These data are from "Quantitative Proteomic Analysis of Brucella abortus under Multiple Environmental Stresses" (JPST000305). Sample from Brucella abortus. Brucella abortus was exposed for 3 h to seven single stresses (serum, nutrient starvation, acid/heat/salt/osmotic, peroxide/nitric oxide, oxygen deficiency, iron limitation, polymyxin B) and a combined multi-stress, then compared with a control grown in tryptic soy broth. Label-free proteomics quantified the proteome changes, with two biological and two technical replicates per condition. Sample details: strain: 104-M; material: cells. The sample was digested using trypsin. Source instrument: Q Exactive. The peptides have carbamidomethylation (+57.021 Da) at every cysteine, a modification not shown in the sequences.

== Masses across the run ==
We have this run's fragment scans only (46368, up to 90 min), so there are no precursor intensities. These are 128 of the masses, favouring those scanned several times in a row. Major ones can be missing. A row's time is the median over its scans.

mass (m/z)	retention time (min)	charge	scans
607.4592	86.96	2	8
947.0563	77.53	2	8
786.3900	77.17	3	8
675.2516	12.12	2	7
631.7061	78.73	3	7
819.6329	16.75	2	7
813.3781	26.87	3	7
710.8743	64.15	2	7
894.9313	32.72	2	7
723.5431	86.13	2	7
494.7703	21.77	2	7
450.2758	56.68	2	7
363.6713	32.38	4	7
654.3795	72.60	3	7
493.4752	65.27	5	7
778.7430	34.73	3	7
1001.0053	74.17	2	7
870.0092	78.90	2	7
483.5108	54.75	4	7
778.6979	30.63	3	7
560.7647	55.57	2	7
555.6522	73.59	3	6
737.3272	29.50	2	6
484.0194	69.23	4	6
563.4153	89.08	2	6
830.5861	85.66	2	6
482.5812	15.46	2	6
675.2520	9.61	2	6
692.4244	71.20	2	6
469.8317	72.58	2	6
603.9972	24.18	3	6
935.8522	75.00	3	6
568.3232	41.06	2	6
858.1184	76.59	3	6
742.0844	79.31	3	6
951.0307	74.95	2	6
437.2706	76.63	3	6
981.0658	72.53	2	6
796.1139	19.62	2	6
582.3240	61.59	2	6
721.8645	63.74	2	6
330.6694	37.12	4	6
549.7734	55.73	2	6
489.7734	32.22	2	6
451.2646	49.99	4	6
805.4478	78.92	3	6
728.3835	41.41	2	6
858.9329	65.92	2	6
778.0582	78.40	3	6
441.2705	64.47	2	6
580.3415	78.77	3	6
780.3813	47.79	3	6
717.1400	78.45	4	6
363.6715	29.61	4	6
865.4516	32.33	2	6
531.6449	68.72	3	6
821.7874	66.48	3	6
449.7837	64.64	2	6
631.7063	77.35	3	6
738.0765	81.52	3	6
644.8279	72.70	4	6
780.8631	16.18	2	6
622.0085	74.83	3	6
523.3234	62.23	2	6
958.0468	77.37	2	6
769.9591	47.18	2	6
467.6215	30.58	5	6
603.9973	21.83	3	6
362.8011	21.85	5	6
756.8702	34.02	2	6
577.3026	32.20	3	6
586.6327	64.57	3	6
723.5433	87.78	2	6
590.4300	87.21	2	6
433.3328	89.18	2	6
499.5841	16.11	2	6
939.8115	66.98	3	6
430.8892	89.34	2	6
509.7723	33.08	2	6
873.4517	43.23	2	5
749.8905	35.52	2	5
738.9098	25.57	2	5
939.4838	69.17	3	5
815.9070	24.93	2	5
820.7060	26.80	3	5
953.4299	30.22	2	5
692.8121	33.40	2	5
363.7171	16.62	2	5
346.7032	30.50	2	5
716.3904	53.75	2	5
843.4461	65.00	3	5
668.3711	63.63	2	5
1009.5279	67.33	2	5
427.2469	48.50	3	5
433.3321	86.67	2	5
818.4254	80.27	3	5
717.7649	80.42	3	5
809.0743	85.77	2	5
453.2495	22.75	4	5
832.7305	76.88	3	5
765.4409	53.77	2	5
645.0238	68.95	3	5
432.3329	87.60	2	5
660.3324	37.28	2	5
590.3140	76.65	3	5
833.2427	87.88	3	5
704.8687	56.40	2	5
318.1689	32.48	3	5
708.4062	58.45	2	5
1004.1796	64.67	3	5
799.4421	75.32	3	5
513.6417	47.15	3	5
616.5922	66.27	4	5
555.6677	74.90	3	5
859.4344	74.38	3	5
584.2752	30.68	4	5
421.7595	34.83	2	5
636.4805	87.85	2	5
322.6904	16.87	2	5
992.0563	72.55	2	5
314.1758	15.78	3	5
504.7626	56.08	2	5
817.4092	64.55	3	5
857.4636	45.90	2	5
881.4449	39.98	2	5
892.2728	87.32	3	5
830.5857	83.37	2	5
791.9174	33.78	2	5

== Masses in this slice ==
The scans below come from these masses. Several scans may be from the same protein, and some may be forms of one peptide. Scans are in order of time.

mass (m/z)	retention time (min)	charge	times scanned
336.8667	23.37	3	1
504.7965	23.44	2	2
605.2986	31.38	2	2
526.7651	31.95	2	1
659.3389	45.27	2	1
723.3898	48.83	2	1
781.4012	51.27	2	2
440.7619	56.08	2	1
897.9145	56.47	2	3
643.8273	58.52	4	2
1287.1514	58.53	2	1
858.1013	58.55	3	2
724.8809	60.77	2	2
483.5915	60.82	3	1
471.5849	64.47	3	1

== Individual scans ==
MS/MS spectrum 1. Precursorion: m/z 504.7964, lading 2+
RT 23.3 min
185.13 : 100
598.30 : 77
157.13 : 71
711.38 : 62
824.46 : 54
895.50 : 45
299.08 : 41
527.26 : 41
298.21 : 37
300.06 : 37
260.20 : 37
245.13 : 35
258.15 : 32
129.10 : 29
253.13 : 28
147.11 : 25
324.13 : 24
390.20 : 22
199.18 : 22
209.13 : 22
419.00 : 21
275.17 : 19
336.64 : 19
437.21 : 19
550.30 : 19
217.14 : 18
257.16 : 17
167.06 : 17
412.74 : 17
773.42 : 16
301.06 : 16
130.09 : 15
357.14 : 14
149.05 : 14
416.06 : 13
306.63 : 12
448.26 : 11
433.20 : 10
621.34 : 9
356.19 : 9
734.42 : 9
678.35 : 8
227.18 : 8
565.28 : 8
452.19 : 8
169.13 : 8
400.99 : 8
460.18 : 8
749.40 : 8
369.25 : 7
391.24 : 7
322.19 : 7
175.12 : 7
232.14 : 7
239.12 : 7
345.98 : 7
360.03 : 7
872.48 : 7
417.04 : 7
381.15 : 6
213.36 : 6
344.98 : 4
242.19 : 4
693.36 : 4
Assignment: IALIAHDQK
Assignment confidence: 99%
From: Methylglyoxal synthase (mgsA, P0CB36)
Fragment matches: 129.10 = y1-H2O | 147.11 = y1 | 157.13 = a2 | 185.13 = b2 | 199.18 = internal LI-CO | 227.18 = internal LI | 257.16 = y2-H2O | 258.15 = y2-NH3 | 275.17 = y2 | 298.21 = b3 | 322.19 = internal IAH | 324.13 = internal AHD | 356.19 = y6++ | 369.25 = internal ALIA | 381.15 = internal HDQ | 390.20 = y3 | 412.74 = y7++ | 437.21 = internal IAHD | 448.26 = y8++ | 452.19 = internal AHDQ | 527.26 = y4 | 598.30 = y5 | 693.36 = y6-H2O | 711.38 = y6 | 734.42 = b7 | 824.46 = y7 | 895.50 = y8

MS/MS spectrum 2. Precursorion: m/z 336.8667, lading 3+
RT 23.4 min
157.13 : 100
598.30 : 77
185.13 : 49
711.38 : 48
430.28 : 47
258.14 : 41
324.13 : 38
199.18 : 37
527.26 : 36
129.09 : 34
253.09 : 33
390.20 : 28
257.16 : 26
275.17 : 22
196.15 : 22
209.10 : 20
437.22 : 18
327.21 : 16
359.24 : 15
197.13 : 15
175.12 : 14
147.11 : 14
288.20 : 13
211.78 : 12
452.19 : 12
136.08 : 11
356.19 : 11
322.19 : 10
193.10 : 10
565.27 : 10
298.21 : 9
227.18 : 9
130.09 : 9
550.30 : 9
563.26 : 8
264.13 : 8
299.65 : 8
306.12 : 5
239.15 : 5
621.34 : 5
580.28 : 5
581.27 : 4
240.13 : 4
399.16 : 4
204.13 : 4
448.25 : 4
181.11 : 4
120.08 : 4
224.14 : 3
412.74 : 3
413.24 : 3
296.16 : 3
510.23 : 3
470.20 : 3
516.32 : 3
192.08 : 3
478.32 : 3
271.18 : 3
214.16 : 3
Same neutral mass as scan 1, at another charge and at about the same time. Recurring here: that scan's y2, y3, y4, y5, y6, y6++, y7++ and y8++.
Assignment: IALIAHDQK
Assignment confidence: 99%
From: Methylglyoxal synthase (mgsA, P0CB36)
Fragment matches: 130.09 = y1-NH3 | 147.11 = y1 | 157.13 = a2 | 181.11 = internal AH-CO | 185.13 = b2 | 199.18 = internal LI-CO | 209.10 = internal AH | 227.18 = internal LI | 253.09 = internal HD | 257.16 = y2-H2O | 258.14 = y2-NH3 | 264.13 = y4++ | 275.17 = y2 | 298.21 = b3 | 299.65 = y5++ | 322.19 = internal IAH | 324.13 = internal AHD | 356.19 = y6++ | 390.20 = y3 | 412.74 = y7++ | 437.22 = internal IAHD | 448.25 = y8++ | 452.19 = internal AHDQ | 510.23 = y4-NH3 | 527.26 = y4 | 580.28 = y5-H2O | 581.27 = y5-NH3 | 598.30 = y5 | 711.38 = y6

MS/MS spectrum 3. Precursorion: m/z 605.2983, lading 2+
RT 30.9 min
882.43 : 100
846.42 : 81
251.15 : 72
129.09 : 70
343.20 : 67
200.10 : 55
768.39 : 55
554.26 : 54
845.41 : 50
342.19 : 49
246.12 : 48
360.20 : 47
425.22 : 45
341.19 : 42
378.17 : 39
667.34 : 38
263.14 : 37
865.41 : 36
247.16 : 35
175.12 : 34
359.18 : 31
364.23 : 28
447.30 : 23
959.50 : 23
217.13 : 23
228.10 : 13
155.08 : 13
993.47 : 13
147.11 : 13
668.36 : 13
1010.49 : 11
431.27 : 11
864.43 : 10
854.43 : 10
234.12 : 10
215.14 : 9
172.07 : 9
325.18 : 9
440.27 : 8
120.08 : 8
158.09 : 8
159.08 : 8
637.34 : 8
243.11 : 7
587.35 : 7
Assignment: GAAQNTLESYR
Assignment confidence: 99%
From: Tyrosine recombinase XerD (xerD, P0C122)
Fragment matches: 158.09 = y1-NH3 | 175.12 = y1 | 200.10 = b3 | 425.22 = y3 | 554.26 = y4 | 667.34 = y5 | 768.39 = y6 | 864.43 = y7-H2O | 865.41 = y7-NH3 | 882.43 = y7 | 993.47 = y8-NH3 | 1010.49 = y8

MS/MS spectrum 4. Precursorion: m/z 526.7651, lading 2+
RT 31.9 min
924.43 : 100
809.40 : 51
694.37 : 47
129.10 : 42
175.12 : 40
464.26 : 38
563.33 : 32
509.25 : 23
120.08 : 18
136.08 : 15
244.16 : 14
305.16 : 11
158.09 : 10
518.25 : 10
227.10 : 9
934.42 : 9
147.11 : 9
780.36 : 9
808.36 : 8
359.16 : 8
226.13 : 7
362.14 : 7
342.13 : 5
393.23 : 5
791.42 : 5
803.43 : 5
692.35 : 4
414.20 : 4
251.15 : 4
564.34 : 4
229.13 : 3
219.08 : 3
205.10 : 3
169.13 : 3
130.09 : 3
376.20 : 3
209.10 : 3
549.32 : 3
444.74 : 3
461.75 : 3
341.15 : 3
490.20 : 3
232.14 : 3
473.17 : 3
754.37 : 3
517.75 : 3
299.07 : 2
Assignment: KDDMVAFAR
Assignment confidence: 99%
From: Methylglyoxal synthase (mgsA, P0CB36)
Fragment matches: 120.08 = imm. F | 158.09 = y1-NH3 | 175.12 = y1 | 227.10 = b2-NH3 | 229.13 = y2-NH3 | 341.15 = b3-H2O | 342.13 = b3-NH3 | 359.16 = b3 | 376.20 = y3-NH3 | 393.23 = y3 | 464.26 = y4 | 473.17 = b4-NH3 | 490.20 = b4 | 518.25 = parent-NH3++ | 563.33 = y5 | 694.37 = y6 | 809.40 = y7 | 924.43 = y8

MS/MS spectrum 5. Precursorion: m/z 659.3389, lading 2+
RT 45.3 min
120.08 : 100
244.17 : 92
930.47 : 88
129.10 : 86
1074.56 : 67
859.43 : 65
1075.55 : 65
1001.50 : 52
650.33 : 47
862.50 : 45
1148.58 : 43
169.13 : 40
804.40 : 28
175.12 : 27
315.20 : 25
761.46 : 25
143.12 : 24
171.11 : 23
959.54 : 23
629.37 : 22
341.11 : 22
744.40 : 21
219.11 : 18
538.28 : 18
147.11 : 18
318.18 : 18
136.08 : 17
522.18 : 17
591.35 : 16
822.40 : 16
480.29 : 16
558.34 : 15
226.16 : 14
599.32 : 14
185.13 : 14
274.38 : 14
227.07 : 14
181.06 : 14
Assignment: QDDPTGILYAPK
Assignment confidence: 99%
From: Tyrosine recombinase XerD (xerD, P0C122)
Fragment matches: 129.10 = y1-H2O | 136.08 = imm. Y | 147.11 = y1 | 226.16 = y2-H2O | 227.07 = b2-NH3 | 244.17 = y2 | 315.20 = y3 | 341.11 = b3-H2O | 480.29 = y9++ | 591.35 = y5 | 650.33 = parent-H2O++ | 761.46 = y7 | 822.40 = b8-H2O | 862.50 = y8 | 959.54 = y9 | 1074.56 = y10

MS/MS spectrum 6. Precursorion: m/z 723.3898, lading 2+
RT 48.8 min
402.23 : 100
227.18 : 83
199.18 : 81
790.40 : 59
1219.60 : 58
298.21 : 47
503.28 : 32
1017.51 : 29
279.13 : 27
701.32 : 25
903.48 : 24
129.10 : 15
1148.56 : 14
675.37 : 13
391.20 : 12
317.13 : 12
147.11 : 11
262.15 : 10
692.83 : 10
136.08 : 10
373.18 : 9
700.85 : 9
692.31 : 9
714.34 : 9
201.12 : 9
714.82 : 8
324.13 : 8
Assignment: ILAMNLDTATPTGK
Assignment confidence: 99%
From: Site-specific recombinase, resolvase family (BruAb1_0287, Q57D55)
Fragment matches: 129.10 = y1-H2O | 147.11 = y1 | 199.18 = a2 | 227.18 = b2 | 298.21 = b3 | 317.13 = internal AMN | 402.23 = y4 | 503.28 = y5 | 675.37 = y7 | 790.40 = y8 | 903.48 = y9 | 1017.51 = y10 | 1148.56 = y11 | 1219.60 = y12

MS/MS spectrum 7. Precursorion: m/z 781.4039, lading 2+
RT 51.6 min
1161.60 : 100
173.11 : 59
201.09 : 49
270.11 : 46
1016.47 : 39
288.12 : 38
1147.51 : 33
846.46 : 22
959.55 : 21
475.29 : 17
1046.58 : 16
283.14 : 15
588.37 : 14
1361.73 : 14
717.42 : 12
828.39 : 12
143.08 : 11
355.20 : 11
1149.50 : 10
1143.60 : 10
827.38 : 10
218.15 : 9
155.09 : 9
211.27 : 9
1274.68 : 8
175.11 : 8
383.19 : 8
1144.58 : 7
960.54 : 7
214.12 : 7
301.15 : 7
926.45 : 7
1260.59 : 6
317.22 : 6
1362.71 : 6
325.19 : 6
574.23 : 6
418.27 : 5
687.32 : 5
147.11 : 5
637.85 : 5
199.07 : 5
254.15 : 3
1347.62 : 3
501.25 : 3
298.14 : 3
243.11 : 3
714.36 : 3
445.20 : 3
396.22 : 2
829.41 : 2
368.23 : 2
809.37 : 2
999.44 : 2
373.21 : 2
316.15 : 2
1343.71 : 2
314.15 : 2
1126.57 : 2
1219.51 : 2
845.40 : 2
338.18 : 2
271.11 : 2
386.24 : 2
Assignment: none found
Part of the spectrum fits: AAASIMGMNNVYYR/2 at m/z 780.87, with 143.08 = b2 | 214.12 = b3 | 301.15 = b4 | 338.18 = y2 | 501.25 = y3 | 714.36 = y5 | 828.39 = y6 | 1016.47 = y8 | 1147.51 = y9 | 1260.59 = y10 | 1347.62 = y11

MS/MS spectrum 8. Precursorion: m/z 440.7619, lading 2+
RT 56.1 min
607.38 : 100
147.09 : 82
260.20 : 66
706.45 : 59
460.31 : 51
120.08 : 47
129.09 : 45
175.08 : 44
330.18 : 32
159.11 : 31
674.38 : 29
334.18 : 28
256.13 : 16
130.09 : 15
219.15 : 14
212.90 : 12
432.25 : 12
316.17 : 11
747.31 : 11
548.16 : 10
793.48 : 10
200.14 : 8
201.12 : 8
Assignment: SSVFSILK
Assignment confidence: 99%
From: Site-specific recombinase, resolvase family (BruAb1_0287, Q57D55)
Fragment matches: 120.08 = imm. F | 130.09 = y1-NH3 | 201.12 = internal SI | 256.13 = b3-H2O | 260.20 = y2 | 316.17 = internal SVF-H2O | 334.18 = internal SVF | 432.25 = parent-NH3++ | 460.31 = y4 | 607.38 = y5 | 706.45 = y6 | 793.48 = y7

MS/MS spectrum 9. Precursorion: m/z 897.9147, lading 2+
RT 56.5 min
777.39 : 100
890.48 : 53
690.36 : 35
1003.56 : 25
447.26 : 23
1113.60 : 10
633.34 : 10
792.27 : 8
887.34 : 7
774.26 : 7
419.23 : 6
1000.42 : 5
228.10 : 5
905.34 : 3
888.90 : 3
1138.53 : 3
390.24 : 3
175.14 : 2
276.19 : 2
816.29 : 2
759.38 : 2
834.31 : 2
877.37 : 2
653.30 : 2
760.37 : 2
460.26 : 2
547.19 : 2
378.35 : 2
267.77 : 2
Assignment: unknown

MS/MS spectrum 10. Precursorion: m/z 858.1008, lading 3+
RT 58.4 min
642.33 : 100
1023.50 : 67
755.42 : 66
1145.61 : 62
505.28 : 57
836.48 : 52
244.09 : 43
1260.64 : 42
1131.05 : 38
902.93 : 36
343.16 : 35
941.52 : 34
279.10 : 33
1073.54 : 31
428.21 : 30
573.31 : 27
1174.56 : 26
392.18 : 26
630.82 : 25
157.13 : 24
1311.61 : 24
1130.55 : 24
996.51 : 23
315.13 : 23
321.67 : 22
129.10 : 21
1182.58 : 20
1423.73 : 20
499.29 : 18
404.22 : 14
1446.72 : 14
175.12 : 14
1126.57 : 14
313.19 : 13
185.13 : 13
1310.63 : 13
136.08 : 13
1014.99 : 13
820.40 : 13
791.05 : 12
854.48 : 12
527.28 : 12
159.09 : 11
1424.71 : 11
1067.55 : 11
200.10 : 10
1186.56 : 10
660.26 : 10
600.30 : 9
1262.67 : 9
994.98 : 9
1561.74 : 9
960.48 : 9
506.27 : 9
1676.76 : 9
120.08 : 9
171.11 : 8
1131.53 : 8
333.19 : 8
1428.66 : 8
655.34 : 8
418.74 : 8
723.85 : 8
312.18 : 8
Assignment: YDIVATGTTGGLIQDACPSLNIHR
Assignment confidence: 90%
From: Methylglyoxal synthase (mgsA, P0CB36)
Fragment matches: 136.08 = imm. Y | 175.12 = y1 | 279.10 = b2 | 312.18 = y2 | 392.18 = b3 | 418.74 = y7++ | 836.48 = y7 | 996.51 = y8 | 1067.55 = y9 | 1182.58 = y10 | 1262.67 = b13 | 1310.63 = y11 | 1423.73 = y12
Likely co-fragmented peptide: LAQDVGAIKDDWNGFSVLHTAASR/3 at m/z 857.77, with 185.13 = b2 | 313.19 = b3 | 333.19 = y3 | 404.22 = y4 | 428.21 = b4 | 505.28 = y5 | 527.28 = b5 | 642.33 = y6 | 755.42 = y7 | 854.48 = y8 | 941.52 = y9 | 1126.57 = b11 | 1145.61 = y11

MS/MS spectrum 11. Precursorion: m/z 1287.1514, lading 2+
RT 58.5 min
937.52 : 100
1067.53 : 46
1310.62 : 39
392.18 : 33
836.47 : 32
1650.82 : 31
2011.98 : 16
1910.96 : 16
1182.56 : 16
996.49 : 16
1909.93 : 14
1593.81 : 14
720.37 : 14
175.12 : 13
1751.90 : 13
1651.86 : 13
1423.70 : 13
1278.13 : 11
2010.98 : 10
Assignment: YDIVATGTTGGLIQDACPSLNIHR isolated at M+1
Assignment confidence: 99%
From: Methylglyoxal synthase (mgsA, P0CB36)
Fragment matches: 175.12 = y1 | 392.18 = b3 | 836.47 = y7 | 996.49 = y8 | 1067.53 = y9 | 1182.56 = y10 | 1278.13 = parent-NH3++ | 1310.62 = y11 | 1423.70 = y12 | 1593.81 = y14 | 1650.82 = y15 | 1909.93 = y18 | 2010.98 = y19 | 2011.98 = y19 M+1

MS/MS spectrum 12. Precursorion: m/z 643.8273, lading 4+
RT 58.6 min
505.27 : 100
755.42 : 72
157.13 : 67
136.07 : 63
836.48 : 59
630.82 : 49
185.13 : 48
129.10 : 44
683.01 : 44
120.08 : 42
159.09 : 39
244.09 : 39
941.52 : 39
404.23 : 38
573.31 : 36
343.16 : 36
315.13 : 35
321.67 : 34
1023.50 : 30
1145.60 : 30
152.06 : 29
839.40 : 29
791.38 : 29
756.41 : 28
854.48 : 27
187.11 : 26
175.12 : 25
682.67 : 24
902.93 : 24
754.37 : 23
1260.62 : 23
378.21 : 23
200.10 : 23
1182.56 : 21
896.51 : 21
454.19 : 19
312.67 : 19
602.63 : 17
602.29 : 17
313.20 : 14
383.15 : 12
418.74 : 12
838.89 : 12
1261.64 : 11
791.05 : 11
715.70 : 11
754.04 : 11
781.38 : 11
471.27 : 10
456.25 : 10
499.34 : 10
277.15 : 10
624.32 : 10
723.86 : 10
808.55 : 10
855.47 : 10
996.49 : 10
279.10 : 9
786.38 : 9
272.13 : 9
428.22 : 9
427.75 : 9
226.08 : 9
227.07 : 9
Assignment: LAQDVGAIKDDWNGFSVLHTAASR isolated at M+1
Assignment confidence: 90%
From: NADH-quinone oxidoreductase (nuoG, Q57DU5)
Fragment matches: 120.08 = imm. F | 157.13 = a2 | 159.09 = imm. W | 175.12 = y1 | 185.13 = b2 | 187.11 = internal SV | 200.10 = internal AQ | 244.09 = internal QD | 272.13 = internal DVG | 312.67 = y6-H2O++ | 315.13 = internal AQD | 321.67 = y6++ | 343.16 = internal QDV | 378.21 = y7++ | 404.23 = y4 | 418.74 = y8-H2O++ | 427.75 = y8++ | 428.22 = b4 | 471.27 = y9++ | 505.27 = y5 | 573.31 = y11++ | 624.32 = y6-H2O | 755.42 = y7 | 836.48 = y8-H2O | 854.48 = y8 | 941.52 = y9 | 1145.60 = y11

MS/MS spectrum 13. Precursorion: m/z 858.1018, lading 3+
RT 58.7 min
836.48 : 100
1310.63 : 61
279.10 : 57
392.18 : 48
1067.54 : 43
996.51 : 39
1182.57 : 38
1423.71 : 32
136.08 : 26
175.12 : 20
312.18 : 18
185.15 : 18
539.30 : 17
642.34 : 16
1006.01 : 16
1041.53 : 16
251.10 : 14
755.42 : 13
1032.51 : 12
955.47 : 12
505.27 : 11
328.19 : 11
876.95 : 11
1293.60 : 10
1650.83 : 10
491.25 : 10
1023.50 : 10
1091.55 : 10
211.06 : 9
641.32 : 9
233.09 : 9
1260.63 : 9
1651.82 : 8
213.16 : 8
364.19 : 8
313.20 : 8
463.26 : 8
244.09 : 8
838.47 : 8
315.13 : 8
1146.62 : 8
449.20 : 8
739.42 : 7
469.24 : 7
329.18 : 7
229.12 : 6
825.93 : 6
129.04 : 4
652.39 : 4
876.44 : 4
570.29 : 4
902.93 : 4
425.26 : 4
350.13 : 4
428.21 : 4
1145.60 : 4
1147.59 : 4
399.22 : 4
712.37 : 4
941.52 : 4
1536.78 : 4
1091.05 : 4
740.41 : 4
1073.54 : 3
Same precursor as scan 10 and at about the same time. The peaks in common include scan 10's y1, y2, y7, y8, y9, y10, y11 and y12.
Assignment: YDIVATGTTGGLIQDACPSLNIHR
Assignment confidence: 99%
From: Methylglyoxal synthase (mgsA, P0CB36)
Fragment matches: 136.08 = imm. Y | 175.12 = y1 | 213.16 = internal IV | 229.12 = internal DI | 244.09 = internal QD | 251.10 = a2 | 279.10 = b2 | 312.18 = y2 | 315.13 = internal QDA | 328.19 = internal DIV | 329.18 = internal VATG | 364.19 = a3 | 392.18 = b3 | 399.22 = internal DIVA | 425.26 = y3 | 463.26 = a4 | 491.25 = b4 | 539.30 = y4 | 652.39 = y5 | 739.42 = y6 | 836.48 = y7 | 876.44 = y16++ | 955.47 = y18++ | 996.51 = y8 | 1006.01 = y19++ | 1032.51 = y20-H2O++ | 1041.53 = y20++ | 1067.54 = y9 | 1147.59 = y22++ | 1182.57 = y10 | 1293.60 = y11-NH3 | 1310.63 = y11 | 1423.71 = y12 | 1650.83 = y15
Likely co-fragmented peptide: LAQDVGAIKDDWNGFSVLHTAASR/3 at m/z 857.77, with 428.21 = b4 | 505.27 = y5 | 642.34 = y6 | 755.42 = y7 | 941.52 = y9 | 1145.60 = y11

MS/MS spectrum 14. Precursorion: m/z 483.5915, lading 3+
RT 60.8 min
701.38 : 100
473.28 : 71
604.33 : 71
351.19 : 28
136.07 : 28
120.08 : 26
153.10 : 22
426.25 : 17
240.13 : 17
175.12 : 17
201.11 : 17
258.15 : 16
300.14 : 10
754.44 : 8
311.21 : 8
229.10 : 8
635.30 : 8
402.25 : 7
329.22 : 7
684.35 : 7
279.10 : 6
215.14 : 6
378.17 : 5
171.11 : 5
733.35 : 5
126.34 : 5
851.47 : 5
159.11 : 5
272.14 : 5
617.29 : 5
Assignment: LGSVYDIPMALNR
Assignment confidence: 99%
From: Methylglyoxal synthase (mgsA, P0CB36)
Fragment matches: 136.07 = imm. Y | 153.10 = b2-H2O | 171.11 = b2 | 175.12 = y1 | 201.11 = internal PM-CO | 229.10 = internal PM | 240.13 = b3-H2O | 258.15 = b3 | 272.14 = y2-NH3 | 279.10 = internal YD | 300.14 = internal PMA | 351.19 = y6++ | 378.17 = internal VYD | 402.25 = y3 | 473.28 = y4 | 604.33 = y5 | 617.29 = b6-H2O | 635.30 = b6 | 684.35 = y6-NH3 | 701.38 = y6

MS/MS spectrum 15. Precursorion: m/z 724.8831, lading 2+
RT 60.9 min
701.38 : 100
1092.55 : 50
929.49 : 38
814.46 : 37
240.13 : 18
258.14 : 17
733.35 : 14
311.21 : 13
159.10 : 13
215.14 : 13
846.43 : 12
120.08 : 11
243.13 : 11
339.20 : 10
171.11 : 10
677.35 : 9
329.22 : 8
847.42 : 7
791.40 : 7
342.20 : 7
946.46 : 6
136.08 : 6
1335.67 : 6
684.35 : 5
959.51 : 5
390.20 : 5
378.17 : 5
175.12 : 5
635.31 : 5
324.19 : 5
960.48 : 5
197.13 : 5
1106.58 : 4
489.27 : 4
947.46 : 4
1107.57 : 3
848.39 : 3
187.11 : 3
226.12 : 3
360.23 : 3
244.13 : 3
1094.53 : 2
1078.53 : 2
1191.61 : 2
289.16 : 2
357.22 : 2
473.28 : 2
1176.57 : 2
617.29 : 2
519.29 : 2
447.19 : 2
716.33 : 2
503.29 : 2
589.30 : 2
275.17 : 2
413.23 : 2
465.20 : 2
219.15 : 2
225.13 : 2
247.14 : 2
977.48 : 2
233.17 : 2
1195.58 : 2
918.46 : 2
Same neutral mass as scan 14, in a different charge state and at about the same time. Shared peaks include scan 14's b2, b3, b6, y1, y4 and y6.
Assignment: LGSVYDIPMALNR
Assignment confidence: 99%
From: Methylglyoxal synthase (mgsA, P0CB36)
Fragment matches: 136.08 = imm. Y | 171.11 = b2 | 175.12 = y1 | 187.11 = internal SV | 240.13 = b3-H2O | 258.14 = b3 | 289.16 = y2 | 329.22 = a4 | 339.20 = b4-H2O | 357.22 = b4 | 378.17 = internal VYD | 413.23 = internal IPMA | 465.20 = internal SVYD | 473.28 = y4 | 617.29 = b6-H2O | 635.31 = b6 | 684.35 = y6-NH3 | 701.38 = y6 | 814.46 = y7 | 929.49 = y8 | 1092.55 = y9 | 1191.61 = y10 | 1335.67 = y12

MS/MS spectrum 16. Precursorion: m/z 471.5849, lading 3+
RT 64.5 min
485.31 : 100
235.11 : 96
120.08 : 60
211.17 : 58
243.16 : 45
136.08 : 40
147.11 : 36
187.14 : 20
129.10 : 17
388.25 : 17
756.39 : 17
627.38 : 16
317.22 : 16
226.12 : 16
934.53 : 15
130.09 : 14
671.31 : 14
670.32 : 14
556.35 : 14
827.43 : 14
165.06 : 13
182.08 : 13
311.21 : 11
Assignment: none found

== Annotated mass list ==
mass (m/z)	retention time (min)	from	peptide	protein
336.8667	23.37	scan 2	IALIAHDQK	mgsA
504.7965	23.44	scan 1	IALIAHDQK	mgsA
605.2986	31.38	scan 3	GAAQNTLESYR	xerD
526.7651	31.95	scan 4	KDDMVAFAR	mgsA
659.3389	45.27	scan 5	QDDPTGILYAPK	xerD
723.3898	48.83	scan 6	ILAMNLDTATPTGK	Site-specific recombinase, resolvase family (Q57D55)
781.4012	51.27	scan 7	no label	-
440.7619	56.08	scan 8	SSVFSILK	Site-specific recombinase, resolvase family (Q57D55)
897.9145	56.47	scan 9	no label	-
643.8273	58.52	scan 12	LAQDVGAIKDDWNGFSVLHTAASR isolated at M+1	nuoG
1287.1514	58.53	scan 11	YDIVATGTTGGLIQDACPSLNIHR isolated at M+1	mgsA
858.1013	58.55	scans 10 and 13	YDIVATGTTGGLIQDACPSLNIHR	mgsA
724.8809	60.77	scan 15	LGSVYDIPMALNR	mgsA
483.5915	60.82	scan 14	LGSVYDIPMALNR	mgsA
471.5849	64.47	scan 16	no label	-

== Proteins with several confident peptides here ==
- Scans 1, 2, 4, 10, 11, 13, 14 and 15: 4 peptides of Methylglyoxal synthase (mgsA, P0CB36). These scans cover residues 7-24, 33-56 and 102-114 of its 125 residues.
- Scans 3 and 5: 2 peptides of Tyrosine recombinase XerD (xerD, P0C122). These scans cover residues 21-31 and 94-105 of its 309 residues.
- Scans 6 and 8: 2 peptides of Site-specific recombinase, resolvase family (BruAb1_0287, Q57D55). These scans cover residues 106-119 and 189-196 of its 205 residues.